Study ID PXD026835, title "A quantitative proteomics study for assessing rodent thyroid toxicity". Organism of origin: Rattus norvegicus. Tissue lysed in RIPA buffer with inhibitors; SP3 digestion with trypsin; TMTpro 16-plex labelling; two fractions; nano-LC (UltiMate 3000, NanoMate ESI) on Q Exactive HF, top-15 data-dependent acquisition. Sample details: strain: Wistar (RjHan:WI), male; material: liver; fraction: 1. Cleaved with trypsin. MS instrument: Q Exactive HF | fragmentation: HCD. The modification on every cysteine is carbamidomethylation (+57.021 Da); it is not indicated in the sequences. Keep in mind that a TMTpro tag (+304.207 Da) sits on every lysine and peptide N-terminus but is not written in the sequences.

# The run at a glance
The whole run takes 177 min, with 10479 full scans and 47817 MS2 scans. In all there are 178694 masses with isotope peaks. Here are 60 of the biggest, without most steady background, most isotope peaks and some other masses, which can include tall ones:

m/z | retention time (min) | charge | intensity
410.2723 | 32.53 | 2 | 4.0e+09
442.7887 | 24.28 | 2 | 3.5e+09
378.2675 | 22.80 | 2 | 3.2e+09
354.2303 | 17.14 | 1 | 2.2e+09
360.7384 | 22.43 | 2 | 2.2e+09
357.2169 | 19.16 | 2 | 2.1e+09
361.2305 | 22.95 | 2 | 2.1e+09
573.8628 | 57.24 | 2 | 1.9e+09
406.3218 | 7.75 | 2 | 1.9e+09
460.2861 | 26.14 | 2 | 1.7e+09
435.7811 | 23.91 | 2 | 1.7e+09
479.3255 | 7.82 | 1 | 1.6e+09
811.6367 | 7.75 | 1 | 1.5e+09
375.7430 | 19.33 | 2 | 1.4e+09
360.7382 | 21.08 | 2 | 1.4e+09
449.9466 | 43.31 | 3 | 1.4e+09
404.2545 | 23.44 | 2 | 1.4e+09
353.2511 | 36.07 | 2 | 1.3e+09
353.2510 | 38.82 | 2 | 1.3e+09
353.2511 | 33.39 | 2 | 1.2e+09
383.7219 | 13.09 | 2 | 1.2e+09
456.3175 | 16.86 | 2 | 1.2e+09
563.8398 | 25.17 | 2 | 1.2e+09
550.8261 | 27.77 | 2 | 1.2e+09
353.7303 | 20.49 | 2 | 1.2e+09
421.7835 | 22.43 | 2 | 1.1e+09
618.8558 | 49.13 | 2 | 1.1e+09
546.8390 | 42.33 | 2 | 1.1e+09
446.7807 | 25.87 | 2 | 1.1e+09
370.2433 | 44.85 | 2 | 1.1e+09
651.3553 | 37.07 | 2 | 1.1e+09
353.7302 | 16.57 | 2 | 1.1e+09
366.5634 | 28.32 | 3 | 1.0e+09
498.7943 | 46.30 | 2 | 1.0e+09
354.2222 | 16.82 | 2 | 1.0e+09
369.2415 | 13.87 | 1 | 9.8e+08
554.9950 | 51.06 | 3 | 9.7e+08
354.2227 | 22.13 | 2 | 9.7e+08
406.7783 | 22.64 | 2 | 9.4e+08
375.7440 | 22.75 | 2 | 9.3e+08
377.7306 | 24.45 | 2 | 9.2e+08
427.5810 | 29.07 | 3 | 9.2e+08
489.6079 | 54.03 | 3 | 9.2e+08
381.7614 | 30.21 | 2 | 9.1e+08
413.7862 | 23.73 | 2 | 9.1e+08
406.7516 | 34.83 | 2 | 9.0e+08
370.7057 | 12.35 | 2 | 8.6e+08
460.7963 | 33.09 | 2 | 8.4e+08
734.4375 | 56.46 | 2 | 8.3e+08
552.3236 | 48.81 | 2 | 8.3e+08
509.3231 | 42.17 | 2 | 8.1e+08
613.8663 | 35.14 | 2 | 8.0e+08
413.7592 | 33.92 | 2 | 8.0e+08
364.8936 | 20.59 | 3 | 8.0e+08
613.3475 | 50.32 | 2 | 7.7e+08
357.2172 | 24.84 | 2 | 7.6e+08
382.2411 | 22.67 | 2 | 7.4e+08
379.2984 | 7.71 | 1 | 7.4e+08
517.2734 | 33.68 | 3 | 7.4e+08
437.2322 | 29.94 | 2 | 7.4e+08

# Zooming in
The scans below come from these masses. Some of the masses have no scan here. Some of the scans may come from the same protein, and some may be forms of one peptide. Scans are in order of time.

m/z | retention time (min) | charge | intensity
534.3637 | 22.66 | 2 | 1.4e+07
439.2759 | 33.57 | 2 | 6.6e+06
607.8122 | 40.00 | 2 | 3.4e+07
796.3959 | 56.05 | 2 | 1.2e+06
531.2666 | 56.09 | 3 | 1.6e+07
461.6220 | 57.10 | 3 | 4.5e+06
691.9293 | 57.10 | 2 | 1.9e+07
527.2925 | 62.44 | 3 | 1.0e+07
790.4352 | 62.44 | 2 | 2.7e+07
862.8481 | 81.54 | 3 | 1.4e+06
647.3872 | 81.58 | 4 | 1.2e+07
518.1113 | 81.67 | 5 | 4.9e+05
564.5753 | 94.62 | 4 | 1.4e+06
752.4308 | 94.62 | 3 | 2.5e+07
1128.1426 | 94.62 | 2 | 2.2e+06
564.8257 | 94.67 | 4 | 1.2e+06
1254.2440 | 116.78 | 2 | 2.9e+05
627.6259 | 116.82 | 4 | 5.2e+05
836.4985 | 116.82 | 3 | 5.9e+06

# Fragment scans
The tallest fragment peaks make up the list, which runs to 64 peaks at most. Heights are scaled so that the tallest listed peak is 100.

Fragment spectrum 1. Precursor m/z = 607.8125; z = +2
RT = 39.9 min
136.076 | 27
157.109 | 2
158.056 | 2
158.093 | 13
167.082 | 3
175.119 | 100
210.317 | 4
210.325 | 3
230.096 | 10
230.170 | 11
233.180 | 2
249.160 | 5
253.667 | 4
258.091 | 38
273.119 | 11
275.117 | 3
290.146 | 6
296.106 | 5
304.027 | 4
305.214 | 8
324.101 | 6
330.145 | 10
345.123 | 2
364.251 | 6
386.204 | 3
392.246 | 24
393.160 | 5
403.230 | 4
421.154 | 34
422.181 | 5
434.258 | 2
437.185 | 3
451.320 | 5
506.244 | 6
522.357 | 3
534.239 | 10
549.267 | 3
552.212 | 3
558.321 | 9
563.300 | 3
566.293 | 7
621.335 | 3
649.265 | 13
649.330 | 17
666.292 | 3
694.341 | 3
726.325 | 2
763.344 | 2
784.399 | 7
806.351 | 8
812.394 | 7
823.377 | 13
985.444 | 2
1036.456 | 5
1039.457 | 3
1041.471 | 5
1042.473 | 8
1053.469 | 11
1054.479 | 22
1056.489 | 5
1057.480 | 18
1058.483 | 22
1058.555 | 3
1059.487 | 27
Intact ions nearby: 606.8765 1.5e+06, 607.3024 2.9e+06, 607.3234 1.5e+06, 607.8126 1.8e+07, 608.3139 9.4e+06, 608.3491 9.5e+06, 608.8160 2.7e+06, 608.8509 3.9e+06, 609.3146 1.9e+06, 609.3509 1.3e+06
Top candidate: SPCYIDR (high)
From: Aldehyde dehydrogenase family 3 member A2 (Aldh3a2, P30839)
Matched peaks:
136.076 | 27 (immonium Y)
157.109 | 2 (y1-H2O)
158.056 | 2 (?)
158.093 | 13 (y1-NH3)
167.082 | 3 (?)
175.119 | 100 (y1)
210.317 | 4 (?)
210.325 | 3 (?)
230.096 | 10 (int(PC-CO))
230.170 | 11 (?)
233.180 | 2 (?)
249.160 | 5 (?)
253.667 | 4 (?)
258.091 | 38 (int(PC))
273.119 | 11 (y2-NH3)
275.117 | 3 (?)
290.146 | 6 (y2)
296.106 | 5 (int(CY-CO))
304.027 | 4 (?)
305.214 | 8 (cleaved tag)
324.101 | 6 (int(CY))
330.145 | 10 (?)
345.123 | 2 (?)
364.251 | 6 (a1)
386.204 | 3 (y3-NH3)
392.246 | 24 (b1)
393.160 | 5 (?)
403.230 | 4 (y3)
421.154 | 34 (int(PCY))
422.181 | 5 (?)
434.258 | 2 (?)
437.185 | 3 (int(CYI))
451.320 | 5 (?)
506.244 | 6 (?)
522.357 | 3 (?)
534.239 | 10 (int(PCYI))
549.267 | 3 (y4-NH3)
552.212 | 3 (int(CYID))
558.321 | 9 (?)
563.300 | 3 (?)
566.293 | 7 (y4)
621.335 | 3 (a3)
649.265 | 13 (int(PCYID))
649.330 | 17 (b3)
666.292 | 3 (?)
694.341 | 3 (?)
726.325 | 2 (y5)
763.344 | 2 (?)
784.399 | 7 (a4)
806.351 | 8 (y6-NH3)
812.394 | 7 (b4)
823.377 | 13 (y6)
985.444 | 2 (?)
1036.456 | 5 (?)
1039.457 | 3 (?)
1041.471 | 5 (?)
1042.473 | 8 (?)
1053.469 | 11 (?)
1054.479 | 22 (?)
1056.489 | 5 (?)
1057.480 | 18 (?)
1058.483 | 22 (?)
1058.555 | 3 (?)
1059.487 | 27 (?)

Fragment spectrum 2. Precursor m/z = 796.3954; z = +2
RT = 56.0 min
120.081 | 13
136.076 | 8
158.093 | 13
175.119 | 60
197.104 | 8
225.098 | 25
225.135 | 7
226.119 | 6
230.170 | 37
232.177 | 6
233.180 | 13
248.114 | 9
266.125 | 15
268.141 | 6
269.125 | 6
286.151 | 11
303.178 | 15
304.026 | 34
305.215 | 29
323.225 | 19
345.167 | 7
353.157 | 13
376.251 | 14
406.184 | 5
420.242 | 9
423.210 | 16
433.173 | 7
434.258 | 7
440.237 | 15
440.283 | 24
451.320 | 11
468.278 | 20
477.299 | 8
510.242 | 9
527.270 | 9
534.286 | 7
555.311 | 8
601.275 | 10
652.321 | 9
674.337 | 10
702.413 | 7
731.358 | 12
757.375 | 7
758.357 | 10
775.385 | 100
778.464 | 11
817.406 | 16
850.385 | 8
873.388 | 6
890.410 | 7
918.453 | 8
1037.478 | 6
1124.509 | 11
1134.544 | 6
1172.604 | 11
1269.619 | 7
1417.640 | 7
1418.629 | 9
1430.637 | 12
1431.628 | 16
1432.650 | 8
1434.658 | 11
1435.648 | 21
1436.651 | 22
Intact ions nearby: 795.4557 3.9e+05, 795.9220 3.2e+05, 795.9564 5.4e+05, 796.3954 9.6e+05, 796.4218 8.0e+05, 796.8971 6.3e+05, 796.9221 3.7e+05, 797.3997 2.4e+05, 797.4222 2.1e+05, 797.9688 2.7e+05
Top candidate: YSFDTFSHQR (high)
From: Aldehyde dehydrogenase family 3 member A2 (Aldh3a2, P30839)
Matched peaks:
120.081 | 13 (immonium F)
136.076 | 8 (immonium Y)
158.093 | 13 (y1-NH3)
175.119 | 60 (y1)
197.104 | 8 (int(SH-CO))
225.098 | 25 (int(SH))
225.135 | 7 (?)
226.119 | 6 (?)
230.170 | 37 (?)
232.177 | 6 (?)
233.180 | 13 (?)
248.114 | 9 (?)
266.125 | 15 (int(HQ))
268.141 | 6 (?)
269.125 | 6 (?)
286.151 | 11 (y2-NH3)
303.178 | 15 (y2)
304.026 | 34 (?)
305.215 | 29 (cleaved tag)
323.225 | 19 (?)
345.167 | 7 (?)
353.157 | 13 (int(SHQ))
376.251 | 14 (?)
406.184 | 5 (?)
420.242 | 9 (?)
423.210 | 16 (y3-NH3)
433.173 | 7 (?)
434.258 | 7 (?)
440.237 | 15 (y3)
440.283 | 24 (a1)
451.320 | 11 (?)
468.278 | 20 (b1)
477.299 | 8 (?)
510.242 | 9 (y4-NH3)
527.270 | 9 (y4)
534.286 | 7 (?)
555.311 | 8 (b2)
601.275 | 10 (?)
652.321 | 9 (?)
674.337 | 10 (y5)
702.413 | 7 (?)
731.358 | 12 (?)
757.375 | 7 (y6-H2O)
758.357 | 10 (y6-NH3)
775.385 | 100 (y6)
778.464 | 11 (?)
817.406 | 16 (b4)
850.385 | 8 (?)
873.388 | 6 (y7-NH3)
890.410 | 7 (y7)
918.453 | 8 (b5)
1037.478 | 6 (y8)
1124.509 | 11 (y9)
1134.544 | 6 (b7-H2O)
1172.604 | 11 (?)
1269.619 | 7 (?)
1417.640 | 7 (?)
1418.629 | 9 (?)
1430.637 | 12 (?)
1431.628 | 16 (?)
1432.650 | 8 (?)
1434.658 | 11 (?)
1435.648 | 21 (?)
1436.651 | 22 (?)

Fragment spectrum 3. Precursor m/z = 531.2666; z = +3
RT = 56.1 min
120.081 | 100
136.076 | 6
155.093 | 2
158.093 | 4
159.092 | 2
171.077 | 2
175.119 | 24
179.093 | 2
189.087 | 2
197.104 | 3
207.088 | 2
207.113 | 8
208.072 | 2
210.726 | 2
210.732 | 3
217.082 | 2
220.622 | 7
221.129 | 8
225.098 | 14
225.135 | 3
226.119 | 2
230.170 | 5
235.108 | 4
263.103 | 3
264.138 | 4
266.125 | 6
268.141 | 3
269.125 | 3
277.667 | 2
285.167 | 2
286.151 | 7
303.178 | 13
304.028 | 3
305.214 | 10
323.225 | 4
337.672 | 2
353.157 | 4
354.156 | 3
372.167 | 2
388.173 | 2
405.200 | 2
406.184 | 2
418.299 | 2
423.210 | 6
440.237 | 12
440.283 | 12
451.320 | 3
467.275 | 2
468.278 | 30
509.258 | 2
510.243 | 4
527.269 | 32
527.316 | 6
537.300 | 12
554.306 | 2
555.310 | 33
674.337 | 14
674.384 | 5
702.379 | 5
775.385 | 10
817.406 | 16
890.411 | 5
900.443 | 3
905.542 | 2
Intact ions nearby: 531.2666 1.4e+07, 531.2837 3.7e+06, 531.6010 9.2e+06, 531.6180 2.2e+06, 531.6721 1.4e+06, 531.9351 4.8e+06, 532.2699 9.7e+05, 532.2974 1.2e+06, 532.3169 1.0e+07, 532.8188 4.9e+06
The same neutral mass as scan 2, in a different charge state and at about the same time. The peaks in common include that scan's b4, y1, y2, y3, y4, y5, y6 and y7.
Top candidate: YSFDTFSHQR (high)
From: Aldehyde dehydrogenase family 3 member A2 (Aldh3a2, P30839)
Matched peaks:
120.081 | 100 (immonium F)
136.076 | 6 (immonium Y)
155.093 | 2 (?)
158.093 | 4 (y1-NH3)
159.092 | 2 (?)
171.077 | 2 (?)
175.119 | 24 (y1)
179.093 | 2 (?)
189.087 | 2 (int(DT-CO))
197.104 | 3 (int(SH-CO))
207.088 | 2 (int(SH-H2O))
207.113 | 8 (int(SF-CO))
208.072 | 2 (?)
210.726 | 2 (?)
210.732 | 3 (?)
217.082 | 2 (int(DT))
220.622 | 7 (y3 2+)
221.129 | 8 (?)
225.098 | 14 (int(SH))
225.135 | 3 (?)
226.119 | 2 (?)
230.170 | 5 (?)
235.108 | 4 (int(SF))
263.103 | 3 (int(FD))
264.138 | 4 (y4 2+)
266.125 | 6 (int(HQ))
268.141 | 3 (?)
269.125 | 3 (?)
277.667 | 2 (?)
285.167 | 2 (y2-H2O)
286.151 | 7 (y2-NH3)
303.178 | 13 (y2)
304.028 | 3 (?)
305.214 | 10 (cleaved tag)
323.225 | 4 (?)
337.672 | 2 (y5 2+)
353.157 | 4 (int(SHQ))
354.156 | 3 (int(FSH-H2O))
372.167 | 2 (int(FSH))
388.173 | 2 (?)
405.200 | 2 (?)
406.184 | 2 (?)
418.299 | 2 (?)
423.210 | 6 (y3-NH3)
440.237 | 12 (y3)
440.283 | 12 (a1)
451.320 | 3 (?)
467.275 | 2 (?)
468.278 | 30 (b1)
509.258 | 2 (y4-H2O)
510.243 | 4 (y4-NH3)
527.269 | 32 (y4)
527.316 | 6 (a2)
537.300 | 12 (b2-H2O)
554.306 | 2 (?)
555.310 | 33 (b2)
674.337 | 14 (y5)
674.384 | 5 (a3)
702.379 | 5 (b3)
775.385 | 10 (y6)
817.406 | 16 (b4)
890.411 | 5 (y7)
900.443 | 3 (b5-H2O)
905.542 | 2 (?)

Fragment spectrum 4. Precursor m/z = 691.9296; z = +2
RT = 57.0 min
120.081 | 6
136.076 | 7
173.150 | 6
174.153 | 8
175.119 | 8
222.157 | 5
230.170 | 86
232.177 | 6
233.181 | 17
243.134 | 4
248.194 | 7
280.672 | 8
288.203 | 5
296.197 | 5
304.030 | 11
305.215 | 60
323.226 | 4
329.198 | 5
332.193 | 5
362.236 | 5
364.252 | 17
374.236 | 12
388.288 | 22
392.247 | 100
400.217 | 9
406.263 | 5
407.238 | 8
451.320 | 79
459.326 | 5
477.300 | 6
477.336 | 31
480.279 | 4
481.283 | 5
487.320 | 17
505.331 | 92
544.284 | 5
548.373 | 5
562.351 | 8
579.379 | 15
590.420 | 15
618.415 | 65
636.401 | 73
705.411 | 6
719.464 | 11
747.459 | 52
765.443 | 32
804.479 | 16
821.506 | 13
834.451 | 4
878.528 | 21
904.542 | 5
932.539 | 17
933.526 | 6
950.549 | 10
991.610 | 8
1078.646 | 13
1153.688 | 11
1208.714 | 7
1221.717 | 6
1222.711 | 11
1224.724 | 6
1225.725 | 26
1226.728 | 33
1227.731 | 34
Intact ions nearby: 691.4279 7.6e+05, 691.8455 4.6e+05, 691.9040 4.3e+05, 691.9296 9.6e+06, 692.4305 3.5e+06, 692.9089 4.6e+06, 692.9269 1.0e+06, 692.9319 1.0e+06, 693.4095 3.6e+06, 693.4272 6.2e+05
Top candidate: SLLEGQK (high)
From: Aldehyde dehydrogenase family 3 member A2 (Aldh3a2, P30839)
Matched peaks:
120.081 | 6 (?)
136.076 | 7 (?)
173.150 | 6 (?)
174.153 | 8 (?)
175.119 | 8 (?)
222.157 | 5 (?)
230.170 | 86 (?)
232.177 | 6 (?)
233.181 | 17 (?)
243.134 | 4 (int(LE))
248.194 | 7 (?)
280.672 | 8 (?)
288.203 | 5 (?)
296.197 | 5 (?)
304.030 | 11 (?)
305.215 | 60 (cleaved tag)
323.226 | 4 (?)
329.198 | 5 (?)
332.193 | 5 (?)
362.236 | 5 (?)
364.252 | 17 (a1)
374.236 | 12 (?)
388.288 | 22 (?)
392.247 | 100 (b1)
400.217 | 9 (?)
406.263 | 5 (?)
407.238 | 8 (?)
451.320 | 79 (y1)
459.326 | 5 (?)
477.300 | 6 (?)
477.336 | 31 (a2)
480.279 | 4 (?)
481.283 | 5 (?)
487.320 | 17 (b2-H2O)
505.331 | 92 (b2)
544.284 | 5 (?)
548.373 | 5 (?)
562.351 | 8 (y2-NH3)
579.379 | 15 (y2)
590.420 | 15 (a3)
618.415 | 65 (b3)
636.401 | 73 (y3)
705.411 | 6 (?)
719.464 | 11 (a4)
747.459 | 52 (b4)
765.443 | 32 (y4)
804.479 | 16 (b5)
821.506 | 13 (?)
834.451 | 4 (?)
878.528 | 21 (y5)
904.542 | 5 (a6)
932.539 | 17 (b6)
933.526 | 6 (?)
950.549 | 10 (?)
991.610 | 8 (y6)
1078.646 | 13 (?)
1153.688 | 11 (?)
1208.714 | 7 (?)
1221.717 | 6 (?)
1222.711 | 11 (?)
1224.724 | 6 (?)
1225.725 | 26 (?)
1226.728 | 33 (?)
1227.731 | 34 (?)

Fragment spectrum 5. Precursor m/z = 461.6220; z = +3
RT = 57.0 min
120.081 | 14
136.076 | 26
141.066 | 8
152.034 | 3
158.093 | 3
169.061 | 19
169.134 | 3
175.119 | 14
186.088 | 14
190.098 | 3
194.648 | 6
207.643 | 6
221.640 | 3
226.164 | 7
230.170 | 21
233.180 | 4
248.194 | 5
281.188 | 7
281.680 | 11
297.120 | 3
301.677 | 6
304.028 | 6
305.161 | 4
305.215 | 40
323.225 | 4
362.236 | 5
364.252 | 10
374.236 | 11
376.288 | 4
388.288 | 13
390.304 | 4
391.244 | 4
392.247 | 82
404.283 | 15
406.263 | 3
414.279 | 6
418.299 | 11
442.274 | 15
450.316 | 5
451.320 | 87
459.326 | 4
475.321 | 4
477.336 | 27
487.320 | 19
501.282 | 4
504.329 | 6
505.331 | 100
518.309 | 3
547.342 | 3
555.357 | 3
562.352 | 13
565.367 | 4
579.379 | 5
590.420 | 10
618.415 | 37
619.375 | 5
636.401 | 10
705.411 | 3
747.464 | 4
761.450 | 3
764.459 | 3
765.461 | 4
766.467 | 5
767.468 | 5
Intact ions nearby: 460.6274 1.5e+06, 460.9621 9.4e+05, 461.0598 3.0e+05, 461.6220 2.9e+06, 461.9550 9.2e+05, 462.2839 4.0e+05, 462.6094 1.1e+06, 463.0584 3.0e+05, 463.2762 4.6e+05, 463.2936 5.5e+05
Same neutral mass as scan 4, at another charge and at about the same time. Shared peaks include that scan's b1, b2, b3, b4, y1, y2 and y3.
Top candidate: SLLEGQK (fairly high)
From: Aldehyde dehydrogenase family 3 member A2 (Aldh3a2, P30839)
Matched peaks:
120.081 | 14 (?)
136.076 | 26 (?)
141.066 | 8 (?)
152.034 | 3 (?)
158.093 | 3 (int(GQ-CO))
169.061 | 19 (?)
169.134 | 3 (?)
175.119 | 14 (?)
186.088 | 14 (int(GQ))
190.098 | 3 (?)
194.648 | 6 (?)
207.643 | 6 (?)
221.640 | 3 (?)
226.164 | 7 (y1 2+)
230.170 | 21 (?)
233.180 | 4 (?)
248.194 | 5 (?)
281.188 | 7 (?)
281.680 | 11 (y2-NH3 2+)
297.120 | 3 (?)
301.677 | 6 (?)
304.028 | 6 (?)
305.161 | 4 (?)
305.215 | 40 (cleaved tag)
323.225 | 4 (?)
362.236 | 5 (?)
364.252 | 10 (a1)
374.236 | 11 (?)
376.288 | 4 (?)
388.288 | 13 (?)
390.304 | 4 (?)
391.244 | 4 (?)
392.247 | 82 (b1)
404.283 | 15 (?)
406.263 | 3 (?)
414.279 | 6 (?)
418.299 | 11 (?)
442.274 | 15 (?)
450.316 | 5 (?)
451.320 | 87 (y1)
459.326 | 4 (?)
475.321 | 4 (?)
477.336 | 27 (a2)
487.320 | 19 (b2-H2O)
501.282 | 4 (?)
504.329 | 6 (?)
505.331 | 100 (b2)
518.309 | 3 (?)
547.342 | 3 (?)
555.357 | 3 (?)
562.352 | 13 (y2-NH3)
565.367 | 4 (?)
579.379 | 5 (y2)
590.420 | 10 (a3)
618.415 | 37 (b3)
619.375 | 5 (y3-NH3)
636.401 | 10 (y3)
705.411 | 3 (?)
747.464 | 4 (b4)
761.450 | 3 (?)
764.459 | 3 (?)
765.461 | 4 (?)
766.467 | 5 (?)
767.468 | 5 (?)

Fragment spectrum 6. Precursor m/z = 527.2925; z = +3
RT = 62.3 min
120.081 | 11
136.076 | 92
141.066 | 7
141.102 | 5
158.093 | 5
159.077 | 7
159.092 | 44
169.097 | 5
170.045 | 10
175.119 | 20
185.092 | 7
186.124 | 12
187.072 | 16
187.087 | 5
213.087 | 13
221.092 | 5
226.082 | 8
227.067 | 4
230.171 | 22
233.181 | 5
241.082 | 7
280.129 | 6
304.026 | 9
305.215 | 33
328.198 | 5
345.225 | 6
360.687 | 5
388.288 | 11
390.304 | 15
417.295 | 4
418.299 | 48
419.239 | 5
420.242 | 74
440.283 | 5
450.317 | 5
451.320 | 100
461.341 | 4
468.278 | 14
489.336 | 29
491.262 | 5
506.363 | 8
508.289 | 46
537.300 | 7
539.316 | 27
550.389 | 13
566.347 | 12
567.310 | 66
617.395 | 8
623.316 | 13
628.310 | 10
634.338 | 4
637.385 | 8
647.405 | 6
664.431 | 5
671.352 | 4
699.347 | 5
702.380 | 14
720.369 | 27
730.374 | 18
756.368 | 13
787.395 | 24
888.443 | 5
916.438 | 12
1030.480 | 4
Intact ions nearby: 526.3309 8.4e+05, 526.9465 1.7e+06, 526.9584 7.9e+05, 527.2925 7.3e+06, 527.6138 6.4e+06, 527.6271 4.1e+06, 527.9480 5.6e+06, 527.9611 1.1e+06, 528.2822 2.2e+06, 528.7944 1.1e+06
Top candidate: DFYGENVK (high)
From: Aldehyde dehydrogenase family 3 member A2 (Aldh3a2, P30839)
Matched peaks:
120.081 | 11 (immonium F)
136.076 | 92 (immonium Y)
141.066 | 7 (?)
141.102 | 5 (?)
158.093 | 5 (?)
159.077 | 7 (int(GE-CO))
159.092 | 44 (?)
169.097 | 5 (?)
170.045 | 10 (?)
175.119 | 20 (?)
185.092 | 7 (?)
186.124 | 12 (?)
187.072 | 16 (int(GE))
187.087 | 5 (?)
213.087 | 13 (?)
221.092 | 5 (int(YG))
226.082 | 8 (?)
227.067 | 4 (?)
230.171 | 22 (?)
233.181 | 5 (?)
241.082 | 7 (?)
280.129 | 6 (?)
304.026 | 9 (?)
305.215 | 33 (cleaved tag)
328.198 | 5 (?)
345.225 | 6 (?)
360.687 | 5 (?)
388.288 | 11 (?)
390.304 | 15 (?)
417.295 | 4 (?)
418.299 | 48 (?)
419.239 | 5 (?)
420.242 | 74 (b1)
440.283 | 5 (?)
450.317 | 5 (?)
451.320 | 100 (y1)
461.341 | 4 (?)
468.278 | 14 (?)
489.336 | 29 (?)
491.262 | 5 (?)
506.363 | 8 (?)
508.289 | 46 (?)
537.300 | 7 (?)
539.316 | 27 (a2)
550.389 | 13 (y2)
566.347 | 12 (?)
567.310 | 66 (b2)
617.395 | 8 (?)
623.316 | 13 (?)
628.310 | 10 (?)
634.338 | 4 (?)
637.385 | 8 (?)
647.405 | 6 (y3-NH3)
664.431 | 5 (y3)
671.352 | 4 (?)
699.347 | 5 (?)
702.380 | 14 (a3)
720.369 | 27 (?)
730.374 | 18 (b3)
756.368 | 13 (?)
787.395 | 24 (b4)
888.443 | 5 (a5)
916.438 | 12 (b5)
1030.480 | 4 (b6)

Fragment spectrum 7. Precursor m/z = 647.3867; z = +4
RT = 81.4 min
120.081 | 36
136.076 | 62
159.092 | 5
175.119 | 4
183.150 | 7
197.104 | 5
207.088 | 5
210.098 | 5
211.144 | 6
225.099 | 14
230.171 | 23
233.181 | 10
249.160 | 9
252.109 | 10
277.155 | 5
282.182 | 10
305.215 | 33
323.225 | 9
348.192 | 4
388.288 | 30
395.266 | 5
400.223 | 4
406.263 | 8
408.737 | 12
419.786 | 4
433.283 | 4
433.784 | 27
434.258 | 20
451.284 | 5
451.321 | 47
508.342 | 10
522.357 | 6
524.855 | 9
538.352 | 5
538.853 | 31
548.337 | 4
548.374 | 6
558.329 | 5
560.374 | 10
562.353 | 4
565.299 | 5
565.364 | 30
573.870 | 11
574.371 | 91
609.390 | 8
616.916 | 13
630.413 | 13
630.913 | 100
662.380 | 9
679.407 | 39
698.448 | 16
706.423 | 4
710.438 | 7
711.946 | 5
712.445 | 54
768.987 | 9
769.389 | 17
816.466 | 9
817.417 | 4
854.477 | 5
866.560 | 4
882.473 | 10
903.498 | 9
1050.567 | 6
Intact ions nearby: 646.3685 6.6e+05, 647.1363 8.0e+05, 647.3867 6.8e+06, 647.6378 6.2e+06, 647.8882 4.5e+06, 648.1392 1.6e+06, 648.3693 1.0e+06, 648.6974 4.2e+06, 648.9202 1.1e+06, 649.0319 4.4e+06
Top candidate: EKPLALYIFSHNNK (high)
From: Aldehyde dehydrogenase family 3 member A2 (Aldh3a2, P30839)
Matched peaks:
120.081 | 36 (immonium F)
136.076 | 62 (immonium Y)
159.092 | 5 (?)
175.119 | 4 (?)
183.150 | 7 (int(PL-CO))
197.104 | 5 (int(SH-CO))
207.088 | 5 (int(SH-H2O))
210.098 | 5 (?)
211.144 | 6 (int(PL))
225.099 | 14 (int(SH))
230.171 | 23 (?)
233.181 | 10 (?)
249.160 | 9 (int(LY-CO))
252.109 | 10 (int(HN))
277.155 | 5 (int(LY))
282.182 | 10 (int(PLA))
305.215 | 33 (cleaved tag)
323.225 | 9 (?)
348.192 | 4 (int(ALY))
388.288 | 30 (?)
395.266 | 5 (int(PLAL))
400.223 | 4 (y4-NH3 2+)
406.263 | 8 (a1)
408.737 | 12 (y4 2+)
419.786 | 4 (?)
433.283 | 4 (?)
433.784 | 27 (b2 2+)
434.258 | 20 (b1)
451.284 | 5 (?)
451.321 | 47 (y1)
508.342 | 10 (?)
522.357 | 6 (?)
524.855 | 9 (?)
538.352 | 5 (?)
538.853 | 31 (b4 2+)
548.337 | 4 (y2-NH3)
548.374 | 6 (?)
558.329 | 5 (int(PLALY))
560.374 | 10 (?)
562.353 | 4 (?)
565.299 | 5 (?)
565.364 | 30 (y2)
573.870 | 11 (?)
574.371 | 91 (b5 2+)
609.390 | 8 (?)
616.916 | 13 (?)
630.413 | 13 (?)
630.913 | 100 (b6 2+)
662.380 | 9 (y3-NH3)
679.407 | 39 (y3)
698.448 | 16 (?)
706.423 | 4 (?)
710.438 | 7 (?)
711.946 | 5 (?)
712.445 | 54 (b7 2+)
768.987 | 9 (b8 2+)
769.389 | 17 (?)
816.466 | 9 (y4)
817.417 | 4 (?)
854.477 | 5 (?)
866.560 | 4 (b2)
882.473 | 10 (?)
903.498 | 9 (y5)
1050.567 | 6 (y6)

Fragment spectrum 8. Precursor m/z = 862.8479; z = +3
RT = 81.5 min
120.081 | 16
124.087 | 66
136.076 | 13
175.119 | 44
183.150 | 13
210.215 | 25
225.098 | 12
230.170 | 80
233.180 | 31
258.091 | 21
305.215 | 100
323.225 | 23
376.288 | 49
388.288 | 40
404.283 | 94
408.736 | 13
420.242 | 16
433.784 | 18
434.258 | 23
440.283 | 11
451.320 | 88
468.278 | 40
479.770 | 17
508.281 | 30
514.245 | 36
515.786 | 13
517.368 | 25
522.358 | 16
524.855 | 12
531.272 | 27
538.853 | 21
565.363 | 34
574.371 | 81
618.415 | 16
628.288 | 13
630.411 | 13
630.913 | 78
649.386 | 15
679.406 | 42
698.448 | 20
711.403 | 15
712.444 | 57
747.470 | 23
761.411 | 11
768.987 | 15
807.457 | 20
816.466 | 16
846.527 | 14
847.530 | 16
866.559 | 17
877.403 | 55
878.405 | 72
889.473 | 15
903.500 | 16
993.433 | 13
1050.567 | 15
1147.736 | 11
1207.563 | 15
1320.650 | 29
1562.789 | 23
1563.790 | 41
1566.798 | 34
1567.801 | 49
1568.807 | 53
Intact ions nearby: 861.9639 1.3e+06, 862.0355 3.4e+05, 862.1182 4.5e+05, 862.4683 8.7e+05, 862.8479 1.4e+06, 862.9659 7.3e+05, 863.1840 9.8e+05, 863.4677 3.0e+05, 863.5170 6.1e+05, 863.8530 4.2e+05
The same neutral mass as scan 7, in a different charge state and at about the same time. The peaks in common include that scan's b8 2+, y1, y2, y3, y4, y4 2+, y5 and y6.
Top candidate: EKPLALYIFSHNNK (high)
From: Aldehyde dehydrogenase family 3 member A2 (Aldh3a2, P30839)
Matched peaks:
120.081 | 16 (immonium F)
124.087 | 66 (?)
136.076 | 13 (immonium Y)
175.119 | 44 (?)
183.150 | 13 (?)
210.215 | 25 (?)
225.098 | 12 (?)
230.170 | 80 (?)
233.180 | 31 (?)
258.091 | 21 (?)
305.215 | 100 (cleaved tag)
323.225 | 23 (?)
376.288 | 49 (?)
388.288 | 40 (?)
404.283 | 94 (?)
408.736 | 13 (y4 2+)
420.242 | 16 (?)
433.784 | 18 (b2 2+)
434.258 | 23 (b1)
440.283 | 11 (?)
451.320 | 88 (y1)
468.278 | 40 (?)
479.770 | 17 (?)
508.281 | 30 (?)
514.245 | 36 (?)
515.786 | 13 (?)
517.368 | 25 (?)
522.358 | 16 (?)
524.855 | 12 (?)
531.272 | 27 (?)
538.853 | 21 (b4 2+)
565.363 | 34 (y2)
574.371 | 81 (b5 2+)
618.415 | 16 (?)
628.288 | 13 (?)
630.411 | 13 (?)
630.913 | 78 (b6 2+)
649.386 | 15 (?)
679.406 | 42 (y3)
698.448 | 20 (?)
711.403 | 15 (y9-H2O 2+)
712.444 | 57 (b7 2+)
747.470 | 23 (?)
761.411 | 11 (?)
768.987 | 15 (b8 2+)
807.457 | 20 (?)
816.466 | 16 (y4)
846.527 | 14 (?)
847.530 | 16 (?)
866.559 | 17 (b2)
877.403 | 55 (?)
878.405 | 72 (?)
889.473 | 15 (?)
903.500 | 16 (y5)
993.433 | 13 (?)
1050.567 | 15 (y6)
1147.736 | 11 (b5)
1207.563 | 15 (?)
1320.650 | 29 (?)
1562.789 | 23 (?)
1563.790 | 41 (?)
1566.798 | 34 (?)
1567.801 | 49 (?)
1568.807 | 53 (?)

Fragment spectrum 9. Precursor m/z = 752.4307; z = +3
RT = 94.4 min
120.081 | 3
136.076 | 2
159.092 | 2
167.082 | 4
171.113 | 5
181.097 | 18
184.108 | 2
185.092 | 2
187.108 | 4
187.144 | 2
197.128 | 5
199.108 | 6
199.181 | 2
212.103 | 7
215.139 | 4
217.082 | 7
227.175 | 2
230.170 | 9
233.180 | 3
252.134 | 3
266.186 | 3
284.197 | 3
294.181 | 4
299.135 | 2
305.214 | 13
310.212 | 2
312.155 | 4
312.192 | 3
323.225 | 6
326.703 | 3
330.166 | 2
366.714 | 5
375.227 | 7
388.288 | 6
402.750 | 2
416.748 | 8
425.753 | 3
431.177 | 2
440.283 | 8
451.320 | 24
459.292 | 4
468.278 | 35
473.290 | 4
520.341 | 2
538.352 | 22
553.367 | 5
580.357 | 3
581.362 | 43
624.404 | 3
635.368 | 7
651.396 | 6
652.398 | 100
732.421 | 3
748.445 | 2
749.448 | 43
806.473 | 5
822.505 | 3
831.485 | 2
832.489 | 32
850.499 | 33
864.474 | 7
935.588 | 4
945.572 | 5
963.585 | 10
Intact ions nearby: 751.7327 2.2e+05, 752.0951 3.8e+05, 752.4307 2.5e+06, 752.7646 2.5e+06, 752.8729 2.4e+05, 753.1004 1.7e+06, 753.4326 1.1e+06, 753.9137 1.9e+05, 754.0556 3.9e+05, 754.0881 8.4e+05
Top candidate: YIAPTILTDVDPNSK (high)
From: Aldehyde dehydrogenase family 3 member A2 (Aldh3a2, P30839)
Matched peaks:
120.081 | 3 (?)
136.076 | 2 (immonium Y)
159.092 | 2 (?)
167.082 | 4 (?)
171.113 | 5 (int(PT-CO))
181.097 | 18 (int(PT-H2O))
184.108 | 2 (int(PN-CO))
185.092 | 2 (?)
187.108 | 4 (?)
187.144 | 2 (int(TI-CO))
197.128 | 5 (int(TI-H2O))
199.108 | 6 (int(PT))
199.181 | 2 (int(IL-CO))
212.103 | 7 (int(PN))
215.139 | 4 (int(TI))
217.082 | 7 (int(TD))
227.175 | 2 (int(IL))
230.170 | 9 (?)
233.180 | 3 (?)
252.134 | 3 (?)
266.186 | 3 (?)
284.197 | 3 (?)
294.181 | 4 (int(PTI-H2O))
299.135 | 2 (int(PNS))
305.214 | 13 (cleaved tag)
310.212 | 2 (?)
312.155 | 4 (int(VDP))
312.192 | 3 (int(PTI))
323.225 | 6 (?)
326.703 | 3 (y3 2+)
330.166 | 2 (int(LTD))
366.714 | 5 (y4-NH3 2+)
375.227 | 7 (y4 2+)
388.288 | 6 (?)
402.750 | 2 (?)
416.748 | 8 (?)
425.753 | 3 (?)
431.177 | 2 (int(TDVD))
440.283 | 8 (a1)
451.320 | 24 (y1)
459.292 | 4 (?)
468.278 | 35 (b1)
473.290 | 4 (?)
520.341 | 2 (y2-H2O)
538.352 | 22 (y2)
553.367 | 5 (a2)
580.357 | 3 (?)
581.362 | 43 (b2)
624.404 | 3 (a3)
635.368 | 7 (y3-NH3)
651.396 | 6 (?)
652.398 | 100 (b3)
732.421 | 3 (y4-NH3)
748.445 | 2 (?)
749.448 | 43 (b4)
806.473 | 5 (?)
822.505 | 3 (a5)
831.485 | 2 (?)
832.489 | 32 (b5-H2O)
850.499 | 33 (b5)
864.474 | 7 (y5)
935.588 | 4 (a6)
945.572 | 5 (b6-H2O)
963.585 | 10 (b6)

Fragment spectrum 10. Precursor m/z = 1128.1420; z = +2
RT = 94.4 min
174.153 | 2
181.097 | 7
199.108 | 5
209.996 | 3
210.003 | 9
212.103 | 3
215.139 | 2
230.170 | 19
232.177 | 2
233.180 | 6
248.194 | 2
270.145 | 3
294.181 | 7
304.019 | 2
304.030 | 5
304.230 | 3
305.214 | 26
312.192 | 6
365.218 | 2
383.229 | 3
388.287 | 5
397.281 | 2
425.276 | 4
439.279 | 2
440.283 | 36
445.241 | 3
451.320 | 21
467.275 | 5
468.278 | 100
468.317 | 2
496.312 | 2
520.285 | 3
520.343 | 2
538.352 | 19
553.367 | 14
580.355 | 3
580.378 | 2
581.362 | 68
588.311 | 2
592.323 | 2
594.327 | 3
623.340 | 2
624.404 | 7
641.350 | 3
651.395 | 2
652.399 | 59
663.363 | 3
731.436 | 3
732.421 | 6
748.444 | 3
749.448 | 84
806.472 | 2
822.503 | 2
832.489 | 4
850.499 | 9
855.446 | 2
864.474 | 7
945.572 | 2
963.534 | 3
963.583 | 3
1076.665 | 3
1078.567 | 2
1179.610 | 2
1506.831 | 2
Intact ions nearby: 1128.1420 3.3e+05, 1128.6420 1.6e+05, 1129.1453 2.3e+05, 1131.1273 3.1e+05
Same neutral mass as scan 9, at another charge and at about the same time. Recurring here: scan 9's b2, b3, b4, b5, b6, y1, y2 and y5.
Top candidate: YIAPTILTDVDPNSK (high)
From: Aldehyde dehydrogenase family 3 member A2 (Aldh3a2, P30839)
Matched peaks:
174.153 | 2 (?)
181.097 | 7 (int(PT-H2O))
199.108 | 5 (int(PT))
209.996 | 3 (?)
210.003 | 9 (?)
212.103 | 3 (int(PN))
215.139 | 2 (int(TI))
230.170 | 19 (?)
232.177 | 2 (?)
233.180 | 6 (?)
248.194 | 2 (?)
270.145 | 3 (int(APT))
294.181 | 7 (int(PTI-H2O))
304.019 | 2 (?)
304.030 | 5 (?)
304.230 | 3 (?)
305.214 | 26 (cleaved tag)
312.192 | 6 (int(PTI))
365.218 | 2 (?)
383.229 | 3 (int(IAPT))
388.287 | 5 (?)
397.281 | 2 (?)
425.276 | 4 (int(PTIL))
439.279 | 2 (?)
440.283 | 36 (a1)
445.241 | 3 (?)
451.320 | 21 (y1)
467.275 | 5 (?)
468.278 | 100 (b1)
468.317 | 2 (?)
496.312 | 2 (?)
520.285 | 3 (?)
520.343 | 2 (y2-H2O)
538.352 | 19 (y2)
553.367 | 14 (a2)
580.355 | 3 (?)
580.378 | 2 (?)
581.362 | 68 (b2)
588.311 | 2 (?)
592.323 | 2 (?)
594.327 | 3 (?)
623.340 | 2 (?)
624.404 | 7 (a3)
641.350 | 3 (int(PTILTD))
651.395 | 2 (?)
652.399 | 59 (b3)
663.363 | 3 (?)
731.436 | 3 (b4-H2O)
732.421 | 6 (y4-NH3)
748.444 | 3 (?)
749.448 | 84 (b4)
806.472 | 2 (?)
822.503 | 2 (a5)
832.489 | 4 (b5-H2O)
850.499 | 9 (b5)
855.446 | 2 (?)
864.474 | 7 (y5)
945.572 | 2 (b6-H2O)
963.534 | 3 (y6)
963.583 | 3 (b6)
1076.665 | 3 (b7)
1078.567 | 2 (y7)
1179.610 | 2 (y8)
1506.831 | 2 (b11)

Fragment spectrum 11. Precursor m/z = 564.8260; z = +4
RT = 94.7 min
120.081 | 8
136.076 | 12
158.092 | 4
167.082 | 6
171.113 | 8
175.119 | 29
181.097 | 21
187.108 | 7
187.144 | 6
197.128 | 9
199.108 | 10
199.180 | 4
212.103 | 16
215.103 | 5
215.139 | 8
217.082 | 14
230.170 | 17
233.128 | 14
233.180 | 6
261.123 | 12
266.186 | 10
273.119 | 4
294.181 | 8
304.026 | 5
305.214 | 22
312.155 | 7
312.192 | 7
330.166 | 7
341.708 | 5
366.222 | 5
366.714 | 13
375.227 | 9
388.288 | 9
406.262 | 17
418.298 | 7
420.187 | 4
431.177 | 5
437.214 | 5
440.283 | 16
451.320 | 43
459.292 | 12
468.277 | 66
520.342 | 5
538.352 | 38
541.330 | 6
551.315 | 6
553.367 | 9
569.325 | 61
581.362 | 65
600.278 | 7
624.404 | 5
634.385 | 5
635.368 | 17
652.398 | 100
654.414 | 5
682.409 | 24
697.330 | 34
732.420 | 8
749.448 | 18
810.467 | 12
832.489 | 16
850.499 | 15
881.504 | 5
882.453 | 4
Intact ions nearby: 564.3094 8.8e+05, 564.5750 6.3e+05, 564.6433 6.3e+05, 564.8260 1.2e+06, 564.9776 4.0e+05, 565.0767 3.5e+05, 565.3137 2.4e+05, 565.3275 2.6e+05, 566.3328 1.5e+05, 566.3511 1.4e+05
Top candidate: YIAPTILTDVDPNSK with an M+1 precursor (high)
From: Aldehyde dehydrogenase family 3 member A2 (Aldh3a2, P30839)
Matched peaks:
120.081 | 8 (?)
136.076 | 12 (immonium Y)
158.092 | 4 (?)
167.082 | 6 (?)
171.113 | 8 (int(PT-CO))
175.119 | 29 (?)
181.097 | 21 (int(PT-H2O))
187.108 | 7 (int(DV-CO))
187.144 | 6 (int(TI-CO))
197.128 | 9 (int(TI-H2O))
199.108 | 10 (int(PT))
199.180 | 4 (?)
212.103 | 16 (int(PN))
215.103 | 5 (int(DV))
215.139 | 8 (int(TI))
217.082 | 14 (int(TD))
230.170 | 17 (?)
233.128 | 14 (?)
233.180 | 6 (?)
261.123 | 12 (?)
266.186 | 10 (?)
273.119 | 4 (?)
294.181 | 8 (int(PTI-H2O))
304.026 | 5 (?)
305.214 | 22 (cleaved tag)
312.155 | 7 (int(VDP))
312.192 | 7 (int(PTI))
330.166 | 7 (int(LTD))
341.708 | 5 (?)
366.222 | 5 (y4-H2O 2+)
366.714 | 13 (y4-NH3 2+)
375.227 | 9 (y4 2+)
388.288 | 9 (?)
406.262 | 17 (?)
418.298 | 7 (?)
420.187 | 4 (?)
431.177 | 5 (int(TDVD))
437.214 | 5 (?)
440.283 | 16 (a1)
451.320 | 43 (y1)
459.292 | 12 (?)
468.277 | 66 (b1)
520.342 | 5 (y2-H2O)
538.352 | 38 (y2)
541.330 | 6 (?)
551.315 | 6 (?)
553.367 | 9 (a2)
569.325 | 61 (?)
581.362 | 65 (b2)
600.278 | 7 (?)
624.404 | 5 (a3)
634.385 | 5 (b3-H2O)
635.368 | 17 (y3-NH3)
652.398 | 100 (b3)
654.414 | 5 (?)
682.409 | 24 (?)
697.330 | 34 (?)
732.420 | 8 (y4-NH3)
749.448 | 18 (b4)
810.467 | 12 (?)
832.489 | 16 (b5-H2O)
850.499 | 15 (b5)
881.504 | 5 (?)
882.453 | 4 (?)

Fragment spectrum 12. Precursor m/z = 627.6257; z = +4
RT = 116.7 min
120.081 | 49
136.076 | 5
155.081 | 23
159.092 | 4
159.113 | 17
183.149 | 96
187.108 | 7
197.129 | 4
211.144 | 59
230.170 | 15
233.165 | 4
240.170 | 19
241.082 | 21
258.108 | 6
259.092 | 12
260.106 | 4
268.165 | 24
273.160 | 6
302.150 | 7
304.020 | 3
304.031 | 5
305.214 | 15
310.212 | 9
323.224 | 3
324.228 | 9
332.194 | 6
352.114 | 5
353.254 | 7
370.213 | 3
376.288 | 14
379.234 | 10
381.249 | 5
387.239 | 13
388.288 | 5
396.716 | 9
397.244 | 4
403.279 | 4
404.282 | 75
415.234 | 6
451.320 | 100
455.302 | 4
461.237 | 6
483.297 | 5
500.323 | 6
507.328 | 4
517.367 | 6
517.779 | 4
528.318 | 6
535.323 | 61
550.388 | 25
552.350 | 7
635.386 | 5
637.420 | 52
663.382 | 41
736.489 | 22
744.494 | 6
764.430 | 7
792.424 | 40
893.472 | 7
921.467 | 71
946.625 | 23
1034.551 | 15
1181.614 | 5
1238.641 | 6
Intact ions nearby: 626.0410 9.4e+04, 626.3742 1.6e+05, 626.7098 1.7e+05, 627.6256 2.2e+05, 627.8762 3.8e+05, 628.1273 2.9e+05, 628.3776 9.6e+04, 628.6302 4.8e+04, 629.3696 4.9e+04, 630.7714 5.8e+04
Top candidate: VMQEEIFGPILPIVSVK (high)
From: Aldehyde dehydrogenase family 3 member A2 (Aldh3a2, P30839)
Matched peaks:
120.081 | 49 (immonium F)
136.076 | 5 (?)
155.081 | 23 (int(GP))
159.092 | 4 (?)
159.113 | 17 (int(VS-CO))
183.149 | 96 (int(PI-CO))
187.108 | 7 (int(VS))
197.129 | 4 (?)
211.144 | 59 (int(PI))
230.170 | 15 (?)
233.165 | 4 (?)
240.170 | 19 (?)
241.082 | 21 (int(EE-H2O))
258.108 | 6 (int(QE))
259.092 | 12 (int(EE))
260.106 | 4 (int(MQ))
268.165 | 24 (int(GPI))
273.160 | 6 (?)
302.150 | 7 (int(FGP))
304.020 | 3 (?)
304.031 | 5 (?)
305.214 | 15 (cleaved tag)
310.212 | 9 (y3-H2O 2+)
323.224 | 3 (?)
324.228 | 9 (int(PIL))
332.194 | 6 (?)
352.114 | 5 (?)
353.254 | 7 (?)
370.213 | 3 (?)
376.288 | 14 (a1)
379.234 | 10 (?)
381.249 | 5 (int(GPIL))
387.239 | 13 (?)
388.288 | 5 (?)
396.716 | 9 (?)
397.244 | 4 (int(PIVS))
403.279 | 4 (?)
404.282 | 75 (b1)
415.234 | 6 (int(IFGP))
451.320 | 100 (y1)
455.302 | 4 (?)
461.237 | 6 (?)
483.297 | 5 (?)
500.323 | 6 (?)
507.328 | 4 (a2)
517.367 | 6 (?)
517.779 | 4 (?)
528.318 | 6 (?)
535.323 | 61 (b2)
550.388 | 25 (y2)
552.350 | 7 (?)
635.386 | 5 (a3)
637.420 | 52 (y3)
663.382 | 41 (b3)
736.489 | 22 (y4)
744.494 | 6 (?)
764.430 | 7 (a4)
792.424 | 40 (b4)
893.472 | 7 (a5)
921.467 | 71 (b5)
946.625 | 23 (y6)
1034.551 | 15 (b6)
1181.614 | 5 (b7)
1238.641 | 6 (b8)

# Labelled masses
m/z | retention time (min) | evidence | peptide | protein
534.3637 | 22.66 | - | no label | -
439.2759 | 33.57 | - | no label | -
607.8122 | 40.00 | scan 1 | SPCYIDR | Aldh3a2
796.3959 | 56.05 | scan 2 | YSFDTFSHQR | Aldh3a2
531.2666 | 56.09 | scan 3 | YSFDTFSHQR | Aldh3a2
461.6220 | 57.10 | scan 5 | SLLEGQK | Aldh3a2
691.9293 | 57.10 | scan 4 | SLLEGQK | Aldh3a2
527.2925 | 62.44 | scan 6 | DFYGENVK | Aldh3a2
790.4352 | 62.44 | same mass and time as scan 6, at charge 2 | DFYGENVK | Aldh3a2
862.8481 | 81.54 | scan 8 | EKPLALYIFSHNNK | Aldh3a2
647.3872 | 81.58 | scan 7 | EKPLALYIFSHNNK | Aldh3a2
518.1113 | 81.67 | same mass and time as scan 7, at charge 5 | EKPLALYIFSHNNK | Aldh3a2
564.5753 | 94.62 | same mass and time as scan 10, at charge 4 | YIAPTILTDVDPNSK | Aldh3a2
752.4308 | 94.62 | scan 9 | YIAPTILTDVDPNSK | Aldh3a2
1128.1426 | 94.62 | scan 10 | YIAPTILTDVDPNSK | Aldh3a2
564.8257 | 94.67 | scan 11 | YIAPTILTDVDPNSK with an M+1 precursor | Aldh3a2
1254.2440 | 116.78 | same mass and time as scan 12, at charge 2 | VMQEEIFGPILPIVSVK | Aldh3a2
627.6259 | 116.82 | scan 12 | VMQEEIFGPILPIVSVK | Aldh3a2
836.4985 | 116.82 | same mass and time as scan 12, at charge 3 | VMQEEIFGPILPIVSVK | Aldh3a2

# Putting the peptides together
- Scans 1, 2, 3, 4, 5, 6, 7, 8, 9, 10, 11 and 12: 7 peptides of Aldehyde dehydrogenase family 3 member A2 (Aldh3a2, P30839). These scans cover residues 212-218, 267-274, 293-299, 312-343, 356-369 and 414-423 of its 484 residues.